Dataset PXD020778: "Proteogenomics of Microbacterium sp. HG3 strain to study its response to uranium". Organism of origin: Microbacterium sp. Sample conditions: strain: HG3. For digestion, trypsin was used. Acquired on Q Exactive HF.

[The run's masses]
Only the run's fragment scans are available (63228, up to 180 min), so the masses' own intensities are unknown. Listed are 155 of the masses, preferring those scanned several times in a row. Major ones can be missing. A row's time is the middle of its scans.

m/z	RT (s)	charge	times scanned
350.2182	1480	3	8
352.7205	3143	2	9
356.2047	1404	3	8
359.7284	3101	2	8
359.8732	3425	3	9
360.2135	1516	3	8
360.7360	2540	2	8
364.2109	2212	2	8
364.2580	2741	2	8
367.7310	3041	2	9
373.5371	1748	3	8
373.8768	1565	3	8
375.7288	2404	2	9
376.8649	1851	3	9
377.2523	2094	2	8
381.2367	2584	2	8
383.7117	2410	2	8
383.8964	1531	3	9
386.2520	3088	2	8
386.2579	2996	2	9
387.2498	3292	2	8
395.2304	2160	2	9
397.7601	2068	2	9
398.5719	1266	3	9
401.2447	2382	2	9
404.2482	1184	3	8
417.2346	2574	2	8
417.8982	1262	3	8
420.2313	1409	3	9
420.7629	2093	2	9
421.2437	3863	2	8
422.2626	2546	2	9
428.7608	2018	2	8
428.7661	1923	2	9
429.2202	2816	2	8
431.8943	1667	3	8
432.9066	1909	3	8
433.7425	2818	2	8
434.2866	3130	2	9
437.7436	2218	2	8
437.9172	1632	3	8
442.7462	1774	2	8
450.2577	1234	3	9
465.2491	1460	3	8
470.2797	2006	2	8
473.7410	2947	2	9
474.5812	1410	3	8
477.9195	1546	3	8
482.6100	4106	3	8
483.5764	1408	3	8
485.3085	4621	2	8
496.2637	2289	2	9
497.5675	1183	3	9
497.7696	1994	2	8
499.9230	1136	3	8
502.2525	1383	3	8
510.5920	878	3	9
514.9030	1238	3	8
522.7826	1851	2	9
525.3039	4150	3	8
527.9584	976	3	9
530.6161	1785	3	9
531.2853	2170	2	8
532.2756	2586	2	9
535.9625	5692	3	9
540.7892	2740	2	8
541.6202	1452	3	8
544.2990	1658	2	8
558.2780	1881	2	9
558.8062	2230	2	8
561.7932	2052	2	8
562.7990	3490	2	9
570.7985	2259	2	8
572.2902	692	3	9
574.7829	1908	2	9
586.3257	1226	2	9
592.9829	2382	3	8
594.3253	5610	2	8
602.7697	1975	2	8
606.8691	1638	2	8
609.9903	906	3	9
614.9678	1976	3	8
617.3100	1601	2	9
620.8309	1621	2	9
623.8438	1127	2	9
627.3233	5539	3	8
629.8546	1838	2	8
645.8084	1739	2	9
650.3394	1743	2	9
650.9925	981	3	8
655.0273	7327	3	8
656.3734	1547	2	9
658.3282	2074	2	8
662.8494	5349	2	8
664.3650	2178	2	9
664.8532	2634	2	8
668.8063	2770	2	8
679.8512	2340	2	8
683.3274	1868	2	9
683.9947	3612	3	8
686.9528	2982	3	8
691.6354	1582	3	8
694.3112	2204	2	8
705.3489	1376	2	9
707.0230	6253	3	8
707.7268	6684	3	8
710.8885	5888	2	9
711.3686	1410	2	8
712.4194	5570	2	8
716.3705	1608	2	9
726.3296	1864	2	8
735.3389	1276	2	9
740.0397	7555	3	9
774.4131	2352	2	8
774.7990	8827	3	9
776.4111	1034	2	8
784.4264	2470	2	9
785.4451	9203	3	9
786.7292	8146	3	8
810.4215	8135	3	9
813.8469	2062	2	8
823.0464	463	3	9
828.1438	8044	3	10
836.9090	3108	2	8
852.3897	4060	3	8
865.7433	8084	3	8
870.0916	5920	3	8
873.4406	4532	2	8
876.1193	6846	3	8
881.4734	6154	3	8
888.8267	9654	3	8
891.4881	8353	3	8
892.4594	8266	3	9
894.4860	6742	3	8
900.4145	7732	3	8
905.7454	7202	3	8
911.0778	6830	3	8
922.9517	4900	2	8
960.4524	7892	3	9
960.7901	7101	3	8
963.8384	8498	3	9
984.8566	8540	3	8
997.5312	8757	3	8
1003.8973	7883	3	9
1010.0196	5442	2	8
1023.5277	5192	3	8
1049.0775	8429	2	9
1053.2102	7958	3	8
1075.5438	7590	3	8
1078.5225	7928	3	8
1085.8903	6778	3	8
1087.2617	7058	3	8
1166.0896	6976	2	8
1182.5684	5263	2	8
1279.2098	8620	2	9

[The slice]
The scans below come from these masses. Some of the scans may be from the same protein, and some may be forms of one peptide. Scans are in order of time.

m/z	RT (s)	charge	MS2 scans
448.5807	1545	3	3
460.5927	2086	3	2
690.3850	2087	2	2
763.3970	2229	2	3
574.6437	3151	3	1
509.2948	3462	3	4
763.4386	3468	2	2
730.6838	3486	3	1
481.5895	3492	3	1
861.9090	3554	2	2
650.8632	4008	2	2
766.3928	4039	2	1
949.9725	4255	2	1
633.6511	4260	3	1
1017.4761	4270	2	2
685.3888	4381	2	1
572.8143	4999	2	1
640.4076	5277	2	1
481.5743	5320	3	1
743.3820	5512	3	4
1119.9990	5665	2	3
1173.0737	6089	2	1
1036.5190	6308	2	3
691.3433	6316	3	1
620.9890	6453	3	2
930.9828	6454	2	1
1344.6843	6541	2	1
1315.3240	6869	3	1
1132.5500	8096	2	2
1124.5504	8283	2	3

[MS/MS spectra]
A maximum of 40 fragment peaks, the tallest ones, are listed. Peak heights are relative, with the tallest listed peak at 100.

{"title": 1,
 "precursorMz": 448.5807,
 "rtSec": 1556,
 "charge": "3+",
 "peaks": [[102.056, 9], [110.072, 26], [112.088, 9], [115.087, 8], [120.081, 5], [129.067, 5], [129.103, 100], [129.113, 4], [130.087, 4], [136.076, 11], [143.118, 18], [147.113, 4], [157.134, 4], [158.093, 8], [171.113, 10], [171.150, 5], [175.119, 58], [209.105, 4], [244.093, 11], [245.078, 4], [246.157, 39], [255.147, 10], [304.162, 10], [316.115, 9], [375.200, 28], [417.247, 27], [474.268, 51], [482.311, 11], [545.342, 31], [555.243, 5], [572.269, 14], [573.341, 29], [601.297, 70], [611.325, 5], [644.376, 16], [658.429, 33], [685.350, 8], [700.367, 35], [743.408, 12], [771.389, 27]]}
Peak annotations: 175.119 -> y1 +R, 246.157 -> y2 +A, 375.200 -> y3 +E, 474.268 -> y4 +V, 573.341 -> y5 +V, 644.376 -> y6 +A, 601.297 -> b5, 700.367 -> b6 +V, 158.093 -> y1-NH3, 129.113 -> a1, 143.118 -> int VA-CO, 171.113 -> int VA, 102.056 -> immonium E, 112.088 -> immonium R-NH3
Top candidate: RLESDVAVVEAR
Est. probability: 99%
Likely co-fragmented peptide: KGADEAILKLER, charge 3, m/z 448.26; its peaks: 304.162 -> y2, 417.247 -> y3, 545.342 -> y4, 572.269 -> b6, 658.429 -> y5, 685.350 -> b7

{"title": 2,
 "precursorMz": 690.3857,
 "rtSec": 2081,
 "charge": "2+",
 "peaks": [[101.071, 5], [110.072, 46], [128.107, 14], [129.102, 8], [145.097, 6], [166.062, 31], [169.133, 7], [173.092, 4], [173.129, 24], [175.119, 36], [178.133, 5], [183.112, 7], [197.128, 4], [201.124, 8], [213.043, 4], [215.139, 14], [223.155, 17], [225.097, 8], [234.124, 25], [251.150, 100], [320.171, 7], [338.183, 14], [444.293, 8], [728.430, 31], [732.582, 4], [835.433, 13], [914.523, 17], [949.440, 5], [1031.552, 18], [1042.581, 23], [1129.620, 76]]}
Peak annotations: 175.119 -> y1 +R, 728.430 -> y6, 914.523 -> y8 +SV, 1042.581 -> y9 +Q, 1129.620 -> y10 +S, 251.150 -> b2 +LH, 338.183 -> b3 +S, 320.171 -> b3-H2O, 223.155 -> a2, 169.133 -> int VP-CO, 197.128 -> int VP, 215.139 -> int TL, 225.097 -> int HS, 101.071 -> immonium Q, 110.072 -> immonium H
Top candidate: LHSQSVPTLLER
Est. probability: 90%

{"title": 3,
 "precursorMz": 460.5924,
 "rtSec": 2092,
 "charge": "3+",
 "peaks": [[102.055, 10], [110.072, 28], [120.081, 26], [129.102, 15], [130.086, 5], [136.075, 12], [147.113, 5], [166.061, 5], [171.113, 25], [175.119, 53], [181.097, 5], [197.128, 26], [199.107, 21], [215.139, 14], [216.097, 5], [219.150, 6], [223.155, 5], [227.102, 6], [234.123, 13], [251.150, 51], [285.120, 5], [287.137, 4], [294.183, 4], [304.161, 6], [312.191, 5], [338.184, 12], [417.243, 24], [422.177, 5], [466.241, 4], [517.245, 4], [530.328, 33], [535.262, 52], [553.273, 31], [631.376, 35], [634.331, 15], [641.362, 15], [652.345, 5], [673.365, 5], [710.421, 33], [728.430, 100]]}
Same neutral mass as scan 2, at another charge and at about the same time. The peaks in common include that scan's b2, b3, y1 and y6.
Peak annotations: 175.119 -> y1 +R, 304.161 -> y2 +E, 417.243 -> y3 +L, 530.328 -> y4 +L, 631.376 -> y5 +T, 728.430 -> y6 +P, 251.150 -> b2 +LH, 338.184 -> b3 +S, 466.241 -> b4 +Q, 553.273 -> b5 +S, 652.345 -> b6 +V, 287.137 -> y2-NH3, 710.421 -> y6-H2O, 535.262 -> b5-H2O, 634.331 -> b6-H2O, 223.155 -> a2, 171.113 -> int PT-CO, 181.097 -> int PT-H2O, 197.128 -> int VP, 199.107 -> int PT, 215.139 -> int TL, 216.097 -> int SQ, 294.183 -> int PTL-H2O, 312.191 -> int PTL, 102.055 -> immonium E, 110.072 -> immonium H
Top candidate: LHSQSVPTLLER
Est. probability: 99%

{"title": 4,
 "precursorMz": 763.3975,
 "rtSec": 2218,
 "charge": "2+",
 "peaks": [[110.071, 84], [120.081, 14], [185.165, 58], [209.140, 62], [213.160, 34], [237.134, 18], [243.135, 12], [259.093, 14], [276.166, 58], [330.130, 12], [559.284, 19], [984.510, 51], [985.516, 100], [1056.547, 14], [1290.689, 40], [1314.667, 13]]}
Peak annotations: 276.166 -> y2 +TR, 559.284 -> y5 +PAD, 984.510 -> y10, 213.160 -> b2 +VI, 185.165 -> a2, 330.130 -> int EEA
Top candidate: VIEEAPSAGIPADTR
Est. probability: 90%

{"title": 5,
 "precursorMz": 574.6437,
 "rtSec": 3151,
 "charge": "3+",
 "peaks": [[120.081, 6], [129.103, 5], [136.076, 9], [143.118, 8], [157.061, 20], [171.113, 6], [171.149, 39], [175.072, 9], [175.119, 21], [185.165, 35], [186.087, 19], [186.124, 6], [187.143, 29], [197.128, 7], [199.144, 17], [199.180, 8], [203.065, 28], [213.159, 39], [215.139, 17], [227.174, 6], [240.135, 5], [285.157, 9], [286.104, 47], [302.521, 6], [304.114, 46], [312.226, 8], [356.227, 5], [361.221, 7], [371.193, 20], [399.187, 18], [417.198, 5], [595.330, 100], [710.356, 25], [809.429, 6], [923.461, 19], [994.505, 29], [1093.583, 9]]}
Peak annotations: 175.119 -> y1 +R, 361.221 -> y3 +SV, 595.330 -> y5 +PH, 710.356 -> y6 +D, 809.429 -> y7 +V, 923.461 -> y8 +N, 994.505 -> y9 +A, 1093.583 -> y10 +V, 203.065 -> b2 +SD, 304.114 -> b3 +T, 417.198 -> b4 +I, 286.104 -> b3-H2O, 399.187 -> b4-H2O, 175.072 -> a2, 143.118 -> int VA-CO, 171.113 -> int VA, 171.149 -> int VV-CO, 185.165 -> int IV-CO, 186.087 -> int AN, 187.143 -> int TI-CO, 197.128 -> int TI-H2O, 199.144 -> int VV, 199.180 -> int II-CO, 213.159 -> int IV, 215.139 -> int TI, 227.174 -> int II, 285.157 -> int VAN, 312.226 -> int IVV
Top candidate: SDTIIVVANVDPHSVR
Est. probability: 99%

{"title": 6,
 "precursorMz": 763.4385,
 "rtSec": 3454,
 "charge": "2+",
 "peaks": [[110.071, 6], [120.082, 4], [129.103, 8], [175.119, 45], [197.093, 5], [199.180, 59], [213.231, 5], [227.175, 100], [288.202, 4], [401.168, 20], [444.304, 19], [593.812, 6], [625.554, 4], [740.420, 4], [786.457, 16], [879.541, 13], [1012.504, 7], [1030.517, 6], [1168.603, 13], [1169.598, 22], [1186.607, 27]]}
Peak annotations: 175.119 -> y1 +R, 444.304 -> y3 +IR, 786.457 -> y6 +LND, 1186.607 -> y10, 593.812 -> y10 2+, 227.175 -> b2 +IL, 740.420 -> b7, 1168.603 -> y10-H2O, 1169.598 -> y10-NH3, 199.180 -> a2, 401.168 -> int PSTD
Top candidate: ILLPSTDLNDIRR
Est. probability: 90%

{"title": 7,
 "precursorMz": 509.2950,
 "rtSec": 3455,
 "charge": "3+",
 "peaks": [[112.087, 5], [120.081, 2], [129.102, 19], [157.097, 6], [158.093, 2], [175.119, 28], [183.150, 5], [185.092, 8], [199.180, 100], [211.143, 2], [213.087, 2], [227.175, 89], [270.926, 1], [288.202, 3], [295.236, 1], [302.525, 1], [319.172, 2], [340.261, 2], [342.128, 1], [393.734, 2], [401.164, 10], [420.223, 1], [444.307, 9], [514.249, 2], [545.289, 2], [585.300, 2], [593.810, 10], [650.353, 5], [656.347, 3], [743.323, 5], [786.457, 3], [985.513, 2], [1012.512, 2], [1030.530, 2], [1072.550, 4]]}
Same neutral mass as scan 6, in a different charge state and at about the same time. Shared peaks include that scan's b2, y1, y3, y6 and y10 2+.
Peak annotations: 175.119 -> y1 +R, 444.307 -> y3 +IR, 786.457 -> y6 +LND, 393.734 -> y6 2+, 545.289 -> y9 2+ +STD, 593.810 -> y10 2+ +P, 650.353 -> y11 2+ +L, 227.175 -> b2 +IL, 340.261 -> b3 +L, 158.093 -> y1-NH3, 656.347 -> y5-NH3, 985.513 -> y8-NH3, 1072.550 -> y9-NH3, 585.300 -> y10-NH3 2+, 199.180 -> a2, 157.097 -> int PS-CO, 183.150 -> int LP-CO, 185.092 -> int PS, 211.143 -> int LP, 401.164 -> int PSTD, 514.249 -> int PSTDL, 112.087 -> immonium R-NH3
Top candidate: ILLPSTDLNDIRR
Est. probability: 99%

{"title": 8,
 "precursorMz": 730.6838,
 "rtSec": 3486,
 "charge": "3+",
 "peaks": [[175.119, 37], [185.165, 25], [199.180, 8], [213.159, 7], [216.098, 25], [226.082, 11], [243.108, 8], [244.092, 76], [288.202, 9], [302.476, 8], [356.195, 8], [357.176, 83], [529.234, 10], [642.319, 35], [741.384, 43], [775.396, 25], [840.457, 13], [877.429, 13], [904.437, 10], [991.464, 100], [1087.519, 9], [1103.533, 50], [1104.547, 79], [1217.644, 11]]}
Peak annotations: 175.119 -> y1 +R, 877.429 -> y7, 1103.533 -> y9 +PE, 529.234 -> b5, 642.319 -> b6 +L, 741.384 -> b7 +V, 840.457 -> b8 +V, 1087.519 -> b10 +SC[Carbamidomethyl]
Top candidate: RAADDLVVSC[Carbamidomethyl]PEC[Carbamidomethyl]GC[Carbamidomethyl]ILVR
Est. probability: 90%

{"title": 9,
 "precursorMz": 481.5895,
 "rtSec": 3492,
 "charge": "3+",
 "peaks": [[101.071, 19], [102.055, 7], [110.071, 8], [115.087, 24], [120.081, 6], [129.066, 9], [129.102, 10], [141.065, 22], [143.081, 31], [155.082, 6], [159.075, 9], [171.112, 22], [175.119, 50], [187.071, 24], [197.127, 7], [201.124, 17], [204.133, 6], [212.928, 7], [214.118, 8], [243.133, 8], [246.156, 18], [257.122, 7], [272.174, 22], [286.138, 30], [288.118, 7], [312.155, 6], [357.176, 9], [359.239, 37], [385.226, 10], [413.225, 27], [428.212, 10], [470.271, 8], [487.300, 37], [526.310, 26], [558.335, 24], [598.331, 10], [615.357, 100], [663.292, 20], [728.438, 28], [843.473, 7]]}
Peak annotations: 175.119 -> y1 +R, 246.156 -> y2 +A, 359.239 -> y3 +L, 487.300 -> y4 +Q, 558.335 -> y5 +A, 615.357 -> y6 +G, 728.438 -> y7 +L, 843.473 -> y8 +D, 187.071 -> b2 +AD, 286.138 -> b3 +V, 357.176 -> b4 +A, 428.212 -> b5 +A, 470.271 -> y4-NH3, 598.331 -> y6-NH3, 159.075 -> a2, 115.087 -> int AA-CO, 129.066 -> int GA, 143.081 -> int AA, 171.112 -> int VA, 214.118 -> int AAA, 257.122 -> int GAQ, 288.118 -> int ATD, 101.071 -> immonium Q
Top candidate: ADVAAATDLGAQLAR
Est. probability: 99%

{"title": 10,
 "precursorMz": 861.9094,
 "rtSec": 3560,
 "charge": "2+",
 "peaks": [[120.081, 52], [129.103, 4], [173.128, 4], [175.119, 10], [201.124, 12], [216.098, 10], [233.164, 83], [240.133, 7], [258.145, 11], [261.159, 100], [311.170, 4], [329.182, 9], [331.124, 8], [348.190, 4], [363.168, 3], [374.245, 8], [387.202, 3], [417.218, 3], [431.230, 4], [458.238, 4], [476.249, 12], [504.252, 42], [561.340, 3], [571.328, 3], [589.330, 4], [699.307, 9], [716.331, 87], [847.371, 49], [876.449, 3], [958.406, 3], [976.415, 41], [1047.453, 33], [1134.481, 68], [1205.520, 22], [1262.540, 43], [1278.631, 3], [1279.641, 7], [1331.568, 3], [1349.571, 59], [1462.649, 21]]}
Peak annotations: 175.119 -> y1 +R, 417.218 -> y3 +QN, 504.252 -> y4 +S, 716.331 -> y6 +PD, 847.371 -> y7 +M, 976.415 -> y8 +E, 1047.453 -> y9 +A, 1134.481 -> y10 +S, 1205.520 -> y11 +A, 1262.540 -> y12 +G, 1349.571 -> y13 +S, 1462.649 -> y14 +L, 261.159 -> b2 +LF, 374.245 -> b3 +L, 589.330 -> b6 +SGA, 876.449 -> b9 +SAE, 699.307 -> y6-NH3, 958.406 -> y8-H2O, 1331.568 -> y13-H2O, 571.328 -> b6-H2O, 233.164 -> a2, 561.340 -> a6, 173.128 -> int LS-CO, 201.124 -> int LS, 216.098 -> int SQ, 240.133 -> int LSG-H2O, 258.145 -> int LSG, 329.182 -> int LSGA, 331.124 -> int DSQ, 348.190 -> int FLS, 120.081 -> immonium F
Top candidate: LFLSGASAEMPDSQNR
Est. probability: 99%

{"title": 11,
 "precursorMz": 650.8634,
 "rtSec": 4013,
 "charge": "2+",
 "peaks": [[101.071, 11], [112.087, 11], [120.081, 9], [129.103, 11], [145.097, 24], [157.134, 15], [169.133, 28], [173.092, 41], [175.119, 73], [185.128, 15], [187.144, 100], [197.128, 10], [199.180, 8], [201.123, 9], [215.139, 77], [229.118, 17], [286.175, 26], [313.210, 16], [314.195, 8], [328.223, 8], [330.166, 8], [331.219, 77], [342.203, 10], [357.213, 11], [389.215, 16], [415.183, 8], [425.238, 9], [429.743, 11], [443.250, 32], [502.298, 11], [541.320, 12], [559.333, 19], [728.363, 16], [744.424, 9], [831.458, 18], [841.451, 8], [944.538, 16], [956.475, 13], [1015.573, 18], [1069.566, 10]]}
Peak annotations: 175.119 -> y1 +R, 331.219 -> y2 +R, 559.333 -> y4 +LD, 429.743 -> y7 2+ +IAD, 215.139 -> b2 +TL, 328.223 -> b3 +L, 443.250 -> b4 +D, 313.210 -> y2-H2O, 314.195 -> y2-NH3, 541.320 -> y4-H2O, 728.363 -> y6-NH3, 841.451 -> y7-NH3, 956.475 -> y8-NH3, 1069.566 -> y9-NH3, 197.128 -> b2-H2O, 425.238 -> b4-H2O, 187.144 -> a2, 157.134 -> int IA-CO, 185.128 -> int IA, 201.123 -> int LD-CO, 229.118 -> int LD, 342.203 -> int LLD, 415.183 -> int DIAD, 112.087 -> immonium R-NH3
Top candidate: TLLDIADLDRR
Est. probability: 99%
Likely co-fragmented peptide: TAIAIDTIINQK, charge 2, m/z 650.88; its peaks: 173.092 -> b2, 286.175 -> b3, 357.213 -> b4, 389.215 -> y3, 502.298 -> y4, 831.458 -> y7, 944.538 -> y8, 1015.573 -> y9

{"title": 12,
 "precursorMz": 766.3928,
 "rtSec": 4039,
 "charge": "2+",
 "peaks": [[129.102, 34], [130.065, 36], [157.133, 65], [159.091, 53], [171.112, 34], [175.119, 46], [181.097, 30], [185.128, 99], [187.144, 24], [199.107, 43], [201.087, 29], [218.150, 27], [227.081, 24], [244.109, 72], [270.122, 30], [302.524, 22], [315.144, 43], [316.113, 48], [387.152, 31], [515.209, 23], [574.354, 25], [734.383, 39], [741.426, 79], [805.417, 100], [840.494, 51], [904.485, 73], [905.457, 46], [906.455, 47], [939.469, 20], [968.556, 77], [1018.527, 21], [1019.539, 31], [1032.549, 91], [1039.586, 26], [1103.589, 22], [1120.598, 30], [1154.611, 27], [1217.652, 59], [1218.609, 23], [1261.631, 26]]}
Peak annotations: 175.119 -> y1 +R, 734.383 -> y6, 805.417 -> y7 +A, 904.485 -> y8 +V, 1032.549 -> y10 +GA, 1103.589 -> y11 +A, 1218.609 -> y12 +D, 185.128 -> b2 +IA, 741.426 -> y7-CH4SO, 840.494 -> y8-CH4SO, 1039.586 -> y11-CH4SO, 1154.611 -> y12-CH4SO, 157.133 -> a2, 316.113 -> int AED, 387.152 -> int AEDA
Top candidate: IAEDAGAVAVM[Oxidation]ALER
Est. probability: 99%

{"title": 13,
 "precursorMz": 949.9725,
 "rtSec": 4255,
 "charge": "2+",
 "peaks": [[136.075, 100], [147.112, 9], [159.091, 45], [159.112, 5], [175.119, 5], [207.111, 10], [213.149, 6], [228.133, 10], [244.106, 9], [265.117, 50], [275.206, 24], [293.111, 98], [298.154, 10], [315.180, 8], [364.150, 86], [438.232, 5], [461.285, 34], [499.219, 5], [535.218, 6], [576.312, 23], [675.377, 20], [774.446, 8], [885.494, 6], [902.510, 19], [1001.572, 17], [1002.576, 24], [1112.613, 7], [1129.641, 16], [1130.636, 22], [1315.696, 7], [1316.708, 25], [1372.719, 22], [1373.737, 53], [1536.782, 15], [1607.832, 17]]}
Peak annotations: 147.112 -> y1 +K, 275.206 -> y2 +K, 461.285 -> y3 +W, 576.312 -> y4 +D, 675.377 -> y5 +V, 774.446 -> y6 +V, 902.510 -> y7 +Q, 1001.572 -> y8 +V, 1129.641 -> y9 +Q, 1315.696 -> y10 +W, 1372.719 -> y11 +G, 293.111 -> b2 +YE, 364.150 -> b3 +A, 1112.613 -> y9-NH3, 265.117 -> a2, 228.133 -> int QV, 244.106 -> int GW, 315.180 -> int WK, 136.075 -> immonium Y, 159.091 -> immonium W, 1130.636 -> y9 iso1
Top candidate: YEAYGWQVQVVDWKK
Est. probability: 99%

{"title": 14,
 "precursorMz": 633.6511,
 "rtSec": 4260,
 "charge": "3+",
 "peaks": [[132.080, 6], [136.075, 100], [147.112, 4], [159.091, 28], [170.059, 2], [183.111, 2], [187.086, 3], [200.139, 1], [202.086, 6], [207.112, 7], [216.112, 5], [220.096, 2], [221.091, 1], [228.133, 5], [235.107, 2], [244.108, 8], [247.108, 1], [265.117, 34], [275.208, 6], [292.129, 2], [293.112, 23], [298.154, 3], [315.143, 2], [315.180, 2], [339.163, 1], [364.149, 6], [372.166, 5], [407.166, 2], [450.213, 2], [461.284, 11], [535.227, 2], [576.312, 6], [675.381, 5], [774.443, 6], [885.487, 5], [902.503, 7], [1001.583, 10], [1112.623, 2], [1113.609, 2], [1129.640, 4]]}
The same neutral mass as scan 13, at another charge and at about the same time. The peaks in common include that scan's y2, y3, y4, y5, y6, y7, y8 and y9.
Peak annotations: 147.112 -> y1 +K, 275.208 -> y2 +K, 461.284 -> y3 +W, 576.312 -> y4 +D, 675.381 -> y5 +V, 774.443 -> y6 +V, 902.503 -> y7 +Q, 1001.583 -> y8 +V, 1129.640 -> y9 +Q, 293.112 -> b2 +YE, 364.149 -> b3 +A, 885.487 -> y7-NH3, 265.117 -> a2, 200.139 -> int QV-CO, 207.112 -> int AY-CO, 216.112 -> int GW-CO, 221.091 -> int YG, 228.133 -> int QV, 235.107 -> int AY, 244.108 -> int GW, 292.129 -> int AYG, 315.143 -> int WQ, 315.180 -> int WK, 372.166 -> int GWQ, 535.227 -> int YGWQ, 136.075 -> immonium Y, 159.091 -> immonium W
Top candidate: YEAYGWQVQVVDWKK
Est. probability: 99%

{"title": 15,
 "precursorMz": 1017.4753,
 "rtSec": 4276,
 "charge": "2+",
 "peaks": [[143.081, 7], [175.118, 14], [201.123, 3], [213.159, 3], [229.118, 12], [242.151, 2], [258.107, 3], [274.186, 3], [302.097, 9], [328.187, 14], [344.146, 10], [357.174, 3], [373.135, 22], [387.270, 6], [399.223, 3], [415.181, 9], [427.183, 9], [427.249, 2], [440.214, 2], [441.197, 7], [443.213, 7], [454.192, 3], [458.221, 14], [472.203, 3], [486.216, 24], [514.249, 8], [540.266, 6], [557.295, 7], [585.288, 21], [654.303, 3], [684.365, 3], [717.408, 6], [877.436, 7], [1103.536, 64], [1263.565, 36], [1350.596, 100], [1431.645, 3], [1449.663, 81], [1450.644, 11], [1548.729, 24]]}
Against scan 8, the neutral mass is about 156.09 Da lighter. Recurring here: that scan's y1, y7 and y9. Moved by the same mass: scan 8's b5 to 373.135 (b4 here), b6 to 486.216 (b5 here), b7 to 585.288 (b6 here).
Peak annotations: 175.118 -> y1 +R, 274.186 -> y2 +V, 387.270 -> y3 +L, 717.408 -> y6 +GC[Carbamidomethyl]I, 877.436 -> y7 +C[Carbamidomethyl], 1103.536 -> y9 +PE, 1263.565 -> y10 +C[Carbamidomethyl], 1350.596 -> y11 +S, 1449.663 -> y12 +V, 1548.729 -> y13 +V, 143.081 -> b2 +AA, 258.107 -> b3 +D, 373.135 -> b4 +D, 486.216 -> b5 +L, 585.288 -> b6 +V, 1431.645 -> y12-H2O, 458.221 -> a5, 557.295 -> a6, 201.123 -> int DL-CO, 213.159 -> int LV, 229.118 -> int DL, 302.097 -> int ADD, 328.187 -> int DLV, 344.146 -> int DDL, 415.181 -> int ADDL, 443.213 -> int DDLV
Top candidate: AADDLVVSC[Carbamidomethyl]PEC[Carbamidomethyl]GC[Carbamidomethyl]ILVR
Est. probability: 99%

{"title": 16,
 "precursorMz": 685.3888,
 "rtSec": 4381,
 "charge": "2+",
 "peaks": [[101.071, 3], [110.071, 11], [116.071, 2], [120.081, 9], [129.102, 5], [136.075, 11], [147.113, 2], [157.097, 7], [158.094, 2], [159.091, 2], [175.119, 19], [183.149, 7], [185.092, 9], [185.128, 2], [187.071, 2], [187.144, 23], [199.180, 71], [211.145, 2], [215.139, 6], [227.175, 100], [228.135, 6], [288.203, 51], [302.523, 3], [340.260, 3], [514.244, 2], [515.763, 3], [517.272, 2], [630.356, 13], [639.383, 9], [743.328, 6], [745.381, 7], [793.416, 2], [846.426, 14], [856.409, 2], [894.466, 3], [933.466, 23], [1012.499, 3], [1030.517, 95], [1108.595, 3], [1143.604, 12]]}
Relative to scan 6, the neutral mass is about 156.10 Da lighter. The peaks in common include that scan's b2 and y1. Shifted by that mass, divided by the ion's charge: that scan's y3 to 288.203 (y2 here), y6 to 630.356 (y5 here), y10 to 1030.517 (y9 here), y10 2+ to 515.763 (y9 2+ here).
Peak annotations: 175.119 -> y1 +R, 288.203 -> y2 +I, 517.272 -> y4 +ND, 630.356 -> y5 +L, 745.381 -> y6 +D, 846.426 -> y7 +T, 933.466 -> y8 +S, 1030.517 -> y9 +P, 515.763 -> y9 2+, 1143.604 -> y10 +L, 227.175 -> b2 +IL, 340.260 -> b3 +L, 158.094 -> y1-NH3, 1012.499 -> y9-H2O, 199.180 -> a2, 157.097 -> int PS-CO, 183.149 -> int LP-CO, 185.092 -> int PS, 211.145 -> int LP, 228.135 -> int LN
Top candidate: ILLPSTDLNDIR
Est. probability: 99%

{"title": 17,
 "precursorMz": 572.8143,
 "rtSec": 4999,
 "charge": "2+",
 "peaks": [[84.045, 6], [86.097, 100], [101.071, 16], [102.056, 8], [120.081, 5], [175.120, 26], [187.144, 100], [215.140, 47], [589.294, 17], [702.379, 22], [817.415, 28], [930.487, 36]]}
Peak annotations: 175.120 -> y1 +R, 589.294 -> y5, 702.379 -> y6 +I, 817.415 -> y7 +D, 930.487 -> y8 +L, 215.140 -> b2 +TL, 187.144 -> a2, 86.097 -> immonium L/I
Top candidate: TLLDIADLDR
Est. probability: 99%

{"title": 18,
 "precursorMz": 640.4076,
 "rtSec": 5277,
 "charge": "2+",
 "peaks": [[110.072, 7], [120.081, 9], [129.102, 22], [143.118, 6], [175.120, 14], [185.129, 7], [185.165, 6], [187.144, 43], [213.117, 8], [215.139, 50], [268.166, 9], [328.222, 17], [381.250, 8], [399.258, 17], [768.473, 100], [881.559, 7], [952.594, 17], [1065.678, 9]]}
Peak annotations: 175.120 -> y1 +R, 768.473 -> y7, 881.559 -> y8 +L, 952.594 -> y9 +A, 1065.678 -> y10 +L, 215.139 -> b2 +TL, 328.222 -> b3 +L, 399.258 -> b4 +A, 381.250 -> b4-H2O, 187.144 -> a2, 185.129 -> int LA
Top candidate: TLLALPIVVQGR
Est. probability: 90%

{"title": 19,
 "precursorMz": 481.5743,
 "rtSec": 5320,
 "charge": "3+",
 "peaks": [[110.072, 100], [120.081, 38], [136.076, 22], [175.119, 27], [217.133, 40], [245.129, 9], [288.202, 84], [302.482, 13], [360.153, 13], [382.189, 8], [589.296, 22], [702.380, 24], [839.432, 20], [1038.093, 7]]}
Peak annotations: 175.119 -> y1 +R, 288.202 -> y2 +L, 589.296 -> y5 +ADD, 702.380 -> y6 +L, 839.432 -> y7 +H, 245.129 -> b2 +PF, 360.153 -> b3 +D, 217.133 -> a2, 382.189 -> int PFH, 110.072 -> immonium H, 120.081 -> immonium F
Top candidate: PFDPFHLADDLR
Est. probability: 99%

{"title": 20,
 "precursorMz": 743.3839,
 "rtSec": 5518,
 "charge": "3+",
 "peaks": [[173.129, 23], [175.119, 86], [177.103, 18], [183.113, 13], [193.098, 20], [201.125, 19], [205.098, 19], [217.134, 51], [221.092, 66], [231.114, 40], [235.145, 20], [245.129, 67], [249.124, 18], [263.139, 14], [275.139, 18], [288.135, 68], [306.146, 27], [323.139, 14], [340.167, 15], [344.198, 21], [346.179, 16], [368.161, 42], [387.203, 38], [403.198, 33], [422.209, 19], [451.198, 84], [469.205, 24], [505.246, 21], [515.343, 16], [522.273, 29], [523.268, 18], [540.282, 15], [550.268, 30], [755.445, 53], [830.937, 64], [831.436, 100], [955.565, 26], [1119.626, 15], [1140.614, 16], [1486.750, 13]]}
Peak annotations: 175.119 -> y1 +R, 515.343 -> y4 +ALR, 830.937 -> y15 2+, 221.092 -> b2 +YG, 368.161 -> b3 +F, 469.205 -> b4 +T, 1140.614 -> y11-NH3, 451.198 -> b4-H2O, 550.268 -> b5-H2O, 193.098 -> a2, 340.167 -> a3, 288.135 -> int GFT-H2O, 306.146 -> int GFT, 344.198 -> int VPF, 831.436 -> y15 2+ iso1
Top candidate: YGFTVPFVC[Carbamidomethyl]GATNLGEALRR
Est. probability: 90%

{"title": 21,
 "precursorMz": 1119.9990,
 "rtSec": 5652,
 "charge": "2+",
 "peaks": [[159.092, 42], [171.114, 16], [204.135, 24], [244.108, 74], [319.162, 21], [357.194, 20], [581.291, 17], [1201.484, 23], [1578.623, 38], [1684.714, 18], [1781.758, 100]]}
Peak annotations: 204.135 -> y2 +GK, 319.162 -> y3 +D, 581.291 -> y5 +YV, 1684.714 -> y14, 1781.758 -> y15 +P, 244.108 -> b2 +WG, 357.194 -> b3 +I, 171.114 -> int GI, 159.092 -> immonium W
Top candidate: WGITPPYTDADYYDYVDGK
Est. probability: 90%

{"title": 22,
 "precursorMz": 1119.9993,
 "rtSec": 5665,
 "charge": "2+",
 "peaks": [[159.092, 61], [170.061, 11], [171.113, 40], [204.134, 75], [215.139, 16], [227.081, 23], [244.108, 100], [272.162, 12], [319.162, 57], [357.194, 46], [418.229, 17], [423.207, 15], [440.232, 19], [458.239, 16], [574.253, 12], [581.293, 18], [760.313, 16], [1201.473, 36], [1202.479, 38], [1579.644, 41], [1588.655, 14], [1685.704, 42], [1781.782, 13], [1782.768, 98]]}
Same precursor as scan 21 and at about the same time. The peaks in common include scan 21's b2, b3, y2, y3 and y5.
Peak annotations: 204.134 -> y2 +GK, 319.162 -> y3 +D, 418.229 -> y4 +V, 581.293 -> y5 +Y, 244.108 -> b2 +WG, 357.194 -> b3 +I, 458.239 -> b4 +T, 440.232 -> b4-H2O, 171.113 -> int GI, 215.139 -> int IT, 272.162 -> int GIT, 574.253 -> int PPYTD, 159.092 -> immonium W
Top candidate: WGITPPYTDADYYDYVDGK
Est. probability: 90%

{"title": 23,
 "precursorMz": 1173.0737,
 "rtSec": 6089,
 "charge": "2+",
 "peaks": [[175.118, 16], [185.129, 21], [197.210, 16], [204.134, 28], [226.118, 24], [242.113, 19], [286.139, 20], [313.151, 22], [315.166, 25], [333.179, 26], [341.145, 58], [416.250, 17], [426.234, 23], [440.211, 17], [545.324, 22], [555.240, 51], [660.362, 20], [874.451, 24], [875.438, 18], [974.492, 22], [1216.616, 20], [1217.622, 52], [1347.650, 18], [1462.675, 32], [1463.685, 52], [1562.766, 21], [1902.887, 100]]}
Peak annotations: 204.134 -> y2 +GK, 333.179 -> y3 +E, 545.324 -> y5 +LV, 660.362 -> y6 +D, 874.451 -> y8 +DV, 1216.616 -> y11 +GWV, 1347.650 -> y12 +M, 1462.675 -> y13 +D, 185.129 -> b2 +AL, 315.166 -> y3-H2O, 426.234 -> b5-H2O, 286.139 -> int VEG, 341.145 -> int PQD, 440.211 -> int PQDV, 555.240 -> int PQDVD, 1463.685 -> y13 iso1
Top candidate: ALTGTPQDVDMGWVDVDLVEGK
Est. probability: 90%

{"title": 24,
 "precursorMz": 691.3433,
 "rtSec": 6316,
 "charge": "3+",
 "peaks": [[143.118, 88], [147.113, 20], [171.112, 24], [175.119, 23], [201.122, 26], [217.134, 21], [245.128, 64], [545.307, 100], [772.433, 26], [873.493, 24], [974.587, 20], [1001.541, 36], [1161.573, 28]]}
Peak annotations: 175.119 -> y1 +R, 545.307 -> y5, 772.433 -> y7 +NL, 1001.541 -> y10 +GAT, 1161.573 -> y11 +C[Carbamidomethyl], 143.118 -> int LG-CO, 171.112 -> int LG, 201.122 -> int TV, 217.134 -> int PF-CO, 245.128 -> int PF
Top candidate: YGFTVPFVC[Carbamidomethyl]GATNLGEALR
Est. probability: 90%

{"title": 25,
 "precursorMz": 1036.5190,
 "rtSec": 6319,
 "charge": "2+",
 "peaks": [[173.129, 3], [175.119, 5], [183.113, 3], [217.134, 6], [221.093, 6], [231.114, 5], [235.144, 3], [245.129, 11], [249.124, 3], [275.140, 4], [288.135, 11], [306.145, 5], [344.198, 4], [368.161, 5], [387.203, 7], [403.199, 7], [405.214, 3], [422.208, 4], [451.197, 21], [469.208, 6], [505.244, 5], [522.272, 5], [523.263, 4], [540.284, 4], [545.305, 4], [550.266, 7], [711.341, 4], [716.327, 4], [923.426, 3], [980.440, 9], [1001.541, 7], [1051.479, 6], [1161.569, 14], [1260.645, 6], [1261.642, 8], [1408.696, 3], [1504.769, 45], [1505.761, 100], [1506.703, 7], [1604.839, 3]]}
Same neutral mass as scan 24, at another charge and at about the same time. Recurring here: scan 24's y1, y5, y10 and y11.
Peak annotations: 175.119 -> y1 +R, 545.305 -> y5, 1001.541 -> y10, 1161.569 -> y11 +C[Carbamidomethyl], 1260.645 -> y12 +V, 1504.769 -> y14 +PF, 221.093 -> b2 +YG, 368.161 -> b3 +F, 469.208 -> b4 +T, 451.197 -> b4-H2O, 550.266 -> b5-H2O, 288.135 -> int GFT-H2O, 306.145 -> int GFT, 344.198 -> int VPF, 405.214 -> int GFTV, 1261.642 -> y12 iso1
Top candidate: YGFTVPFVC[Carbamidomethyl]GATNLGEALR
Est. probability: 99%

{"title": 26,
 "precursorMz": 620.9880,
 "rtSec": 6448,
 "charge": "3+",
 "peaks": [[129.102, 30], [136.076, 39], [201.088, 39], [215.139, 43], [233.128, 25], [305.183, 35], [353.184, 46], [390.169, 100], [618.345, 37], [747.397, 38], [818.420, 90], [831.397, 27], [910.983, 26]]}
Peak annotations: 305.183 -> y3 +TGK, 618.345 -> y6 +IAE, 747.397 -> y7 +E, 818.420 -> y8 +A, 831.397 -> b7, 129.102 -> y1-H2O, 353.184 -> b3-H2O, 215.139 -> a2, 201.088 -> int AE, 390.169 -> int PYE, 136.076 -> immonium Y
Top candidate: ELQAPYELVAEIAETGK
Est. probability: 90%

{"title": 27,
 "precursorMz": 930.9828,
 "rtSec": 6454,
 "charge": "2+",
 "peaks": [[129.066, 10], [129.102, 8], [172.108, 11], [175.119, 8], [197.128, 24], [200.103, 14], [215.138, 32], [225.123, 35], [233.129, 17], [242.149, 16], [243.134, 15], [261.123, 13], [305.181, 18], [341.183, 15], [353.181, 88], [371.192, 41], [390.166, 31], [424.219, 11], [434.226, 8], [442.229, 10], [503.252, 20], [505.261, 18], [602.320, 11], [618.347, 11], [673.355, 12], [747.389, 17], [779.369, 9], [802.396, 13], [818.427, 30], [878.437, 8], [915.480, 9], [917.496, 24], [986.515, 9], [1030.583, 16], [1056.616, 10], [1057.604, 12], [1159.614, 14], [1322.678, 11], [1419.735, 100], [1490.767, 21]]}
The same neutral mass as scan 26, at another charge and at about the same time. The peaks in common include that scan's y3, y6, y7 and y8.
Peak annotations: 305.181 -> y3 +TGK, 434.226 -> y4 +E, 505.261 -> y5 +A, 618.347 -> y6 +I, 747.389 -> y7 +E, 818.427 -> y8 +A, 917.496 -> y9 +V, 1030.583 -> y10 +L, 1159.614 -> y11 +E, 1322.678 -> y12 +Y, 1419.735 -> y13 +P, 1490.767 -> y14 +A, 243.134 -> b2 +EL, 371.192 -> b3 +Q, 442.229 -> b4 +A, 129.102 -> y1-H2O, 225.123 -> b2-H2O, 353.181 -> b3-H2O, 424.219 -> b4-H2O, 215.138 -> a2, 172.108 -> int QA-CO, 200.103 -> int QA, 233.129 -> int PY-CO, 242.149 -> int LQ, 261.123 -> int PY, 390.166 -> int PYE, 503.252 -> int PYEL, 602.320 -> int PYELV, 673.355 -> int PYELVA
Top candidate: ELQAPYELVAEIAETGK
Est. probability: 99%

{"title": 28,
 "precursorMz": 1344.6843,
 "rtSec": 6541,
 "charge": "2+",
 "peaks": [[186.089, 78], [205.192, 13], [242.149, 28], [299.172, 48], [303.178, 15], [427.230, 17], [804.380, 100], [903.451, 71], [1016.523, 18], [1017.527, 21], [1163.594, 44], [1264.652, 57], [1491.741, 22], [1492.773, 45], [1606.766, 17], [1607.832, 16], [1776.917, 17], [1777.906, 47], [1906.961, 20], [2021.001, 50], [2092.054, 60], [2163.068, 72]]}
Peak annotations: none made
Top candidate: no reliable match
A peptide near this m/z would explain some peaks: GQLQVAANEGLDNLTFIVNC[Carbamidomethyl]NLQR, charge 2, m/z 1344.18; its peaks: 186.089 -> b2, 299.172 -> b3, 303.178 -> y2, 427.230 -> b4, 804.380 -> y6, 903.451 -> y7, 1163.594 -> y9, 1264.652 -> y10, 1776.917 -> y15

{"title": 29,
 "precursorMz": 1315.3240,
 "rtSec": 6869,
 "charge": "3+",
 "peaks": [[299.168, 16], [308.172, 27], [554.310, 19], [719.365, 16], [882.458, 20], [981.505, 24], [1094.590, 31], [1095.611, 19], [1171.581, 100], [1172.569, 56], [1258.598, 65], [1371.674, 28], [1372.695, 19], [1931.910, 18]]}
Peak annotations: 1171.581 -> y10, 1258.598 -> y11 +S, 1371.674 -> y12 +L, 308.172 -> b3 +IGH, 554.310 -> b5 +FV, 882.458 -> b8 +EAQ, 981.505 -> b9 +V, 1094.590 -> b10 +L
Top candidate: IGHFVEAQVLQELGVDYIDESEVLSPADYVNHIDK picked at isotope +2
Est. probability: 60%
Could also be: none of these (40%)

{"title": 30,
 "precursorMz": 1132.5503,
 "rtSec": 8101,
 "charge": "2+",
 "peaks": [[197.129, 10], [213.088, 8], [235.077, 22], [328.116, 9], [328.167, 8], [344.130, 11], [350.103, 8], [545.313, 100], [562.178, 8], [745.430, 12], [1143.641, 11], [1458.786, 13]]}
Peak annotations: 545.313 -> y5, 745.430 -> y7 +SI, 1143.641 -> y11, 1458.786 -> y14 +DSI, 235.077 -> b2 +M[Oxidation]S, 350.103 -> b3 +D, 562.178 -> b5 +PD, 197.129 -> int PV, 213.088 -> int DP, 328.116 -> int DPD, 344.130 -> int PDM
Top candidate: M[Oxidation]SDPDMIDSIIDAVSIPVMAK
Est. probability: 90%

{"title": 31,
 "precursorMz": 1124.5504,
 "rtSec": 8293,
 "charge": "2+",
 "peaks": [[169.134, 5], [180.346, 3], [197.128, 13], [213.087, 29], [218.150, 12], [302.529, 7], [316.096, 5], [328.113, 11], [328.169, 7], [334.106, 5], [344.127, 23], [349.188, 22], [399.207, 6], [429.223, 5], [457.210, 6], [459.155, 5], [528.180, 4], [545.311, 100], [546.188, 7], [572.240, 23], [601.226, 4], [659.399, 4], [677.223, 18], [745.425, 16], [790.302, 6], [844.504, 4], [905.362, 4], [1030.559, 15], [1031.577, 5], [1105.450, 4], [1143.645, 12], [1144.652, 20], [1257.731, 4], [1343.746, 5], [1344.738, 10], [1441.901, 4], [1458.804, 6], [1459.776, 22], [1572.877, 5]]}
Compared with scan 30, this peptide measures about 16.00 Da lighter. Recurring here: that scan's y5, y7, y11 and y14. Shifted by that mass: that scan's b3 to 334.106, b5 to 546.188.
Peak annotations: 218.150 -> y2 +AK, 349.188 -> y3 +M, 545.311 -> y5 +PV, 745.425 -> y7 +SI, 844.504 -> y8 +V, 1030.559 -> y10 +DA, 1143.645 -> y11 +I, 1343.746 -> y13 +SI, 1458.804 -> y14 +D, 334.106 -> b3 +MSD, 546.188 -> b5 +PD, 677.223 -> b6 +M, 790.302 -> b7 +I, 1105.450 -> b10 +DSI, 316.096 -> b3-H2O, 528.180 -> b5-H2O, 169.134 -> int PV-CO, 197.128 -> int PV, 213.087 -> int DP, 328.113 -> int DPD, 328.169 -> int PVM, 344.127 -> int PDM, 399.207 -> int PVMA, 457.210 -> int PDMI, 459.155 -> int DPDM, 572.240 -> int PDMID
Top candidate: MSDPDMIDSIIDAVSIPVMAK
Est. probability: 99%

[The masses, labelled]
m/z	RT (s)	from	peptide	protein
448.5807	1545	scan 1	RLESDVAVVEAR	Uncharacterized protein (A0A4Y4B8R6)
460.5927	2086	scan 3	LHSQSVPTLLER	-
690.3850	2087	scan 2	LHSQSVPTLLER	-
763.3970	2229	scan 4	VIEEAPSAGIPADTR	-
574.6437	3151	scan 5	SDTIIVVANVDPHSVR	-
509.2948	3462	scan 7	ILLPSTDLNDIRR	Uncharacterized protein (A0A4Y4B8R6)
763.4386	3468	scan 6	ILLPSTDLNDIRR	Uncharacterized protein (A0A4Y4B8R6)
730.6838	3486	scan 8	RAADDLVVSC[Carbamidomethyl]PEC[Carbamidomethyl]GC[Carbamidomethyl]ILVR	Uncharacterized protein (A0A4Y4B8R6)
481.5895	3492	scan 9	ADVAAATDLGAQLAR	Uncharacterized protein (A0A4Y4B8R6)
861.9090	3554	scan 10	LFLSGASAEMPDSQNR	mraZ
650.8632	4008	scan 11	TLLDIADLDRR	Uncharacterized protein (A0A4Y4B8R6)
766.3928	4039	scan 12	IAEDAGAVAVM[Oxidation]ALER	pdxS
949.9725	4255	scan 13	YEAYGWQVQVVDWKK	-
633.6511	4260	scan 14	YEAYGWQVQVVDWKK	-
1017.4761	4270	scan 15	AADDLVVSC[Carbamidomethyl]PEC[Carbamidomethyl]GC[Carbamidomethyl]ILVR	Uncharacterized protein (A0A4Y4B8R6)
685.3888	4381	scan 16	ILLPSTDLNDIR	Uncharacterized protein (A0A4Y4B8R6)
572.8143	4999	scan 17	TLLDIADLDR	Uncharacterized protein (A0A4Y4B8R6)
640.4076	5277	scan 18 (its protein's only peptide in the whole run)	TLLALPIVVQGR	GAF domain-containing protein (A0AAD3ZZD9) (rests on one peptide)
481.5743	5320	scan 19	PFDPFHLADDLR	-
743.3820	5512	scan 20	YGFTVPFVC[Carbamidomethyl]GATNLGEALRR	pdxS
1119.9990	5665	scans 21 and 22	WGITPPYTDADYYDYVDGK	-
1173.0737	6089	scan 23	ALTGTPQDVDMGWVDVDLVEGK	-
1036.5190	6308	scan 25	YGFTVPFVC[Carbamidomethyl]GATNLGEALR	pdxS
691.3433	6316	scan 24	YGFTVPFVC[Carbamidomethyl]GATNLGEALR	pdxS
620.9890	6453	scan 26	ELQAPYELVAEIAETGK	pdxS
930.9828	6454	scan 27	ELQAPYELVAEIAETGK	pdxS
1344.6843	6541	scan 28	not assigned	-
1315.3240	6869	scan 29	IGHFVEAQVLQELGVDYIDESEVLSPADYVNHIDK picked at isotope +2 (uncertain)	pdxS, if the peptide is right
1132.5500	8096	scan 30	M[Oxidation]SDPDMIDSIIDAVSIPVMAK	pdxS
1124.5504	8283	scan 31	MSDPDMIDSIIDAVSIPVMAK	pdxS

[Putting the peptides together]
- Scans 1, 6, 7, 8, 9, 11, 15, 16 and 17: 8 peptides of Uncharacterized protein (MLI01_19970, A0A4Y4B8R6, Microbacterium maritypicum). These scans cover residues 10-20, 67-78, 153-167 and 207-237 of its 244 residues.
- Scans 12, 20, 24, 25, 26, 27, 30 and 31: 5 peptides of Pyridoxal 5'-phosphate synthase subunit PdxS (pdxS, A0AAD3X558, Microbacterium maritypicum). These scans cover residues 36-50, 64-84, 122-141 and 191-207 of its 297 residues. Scan 29 may belong here too.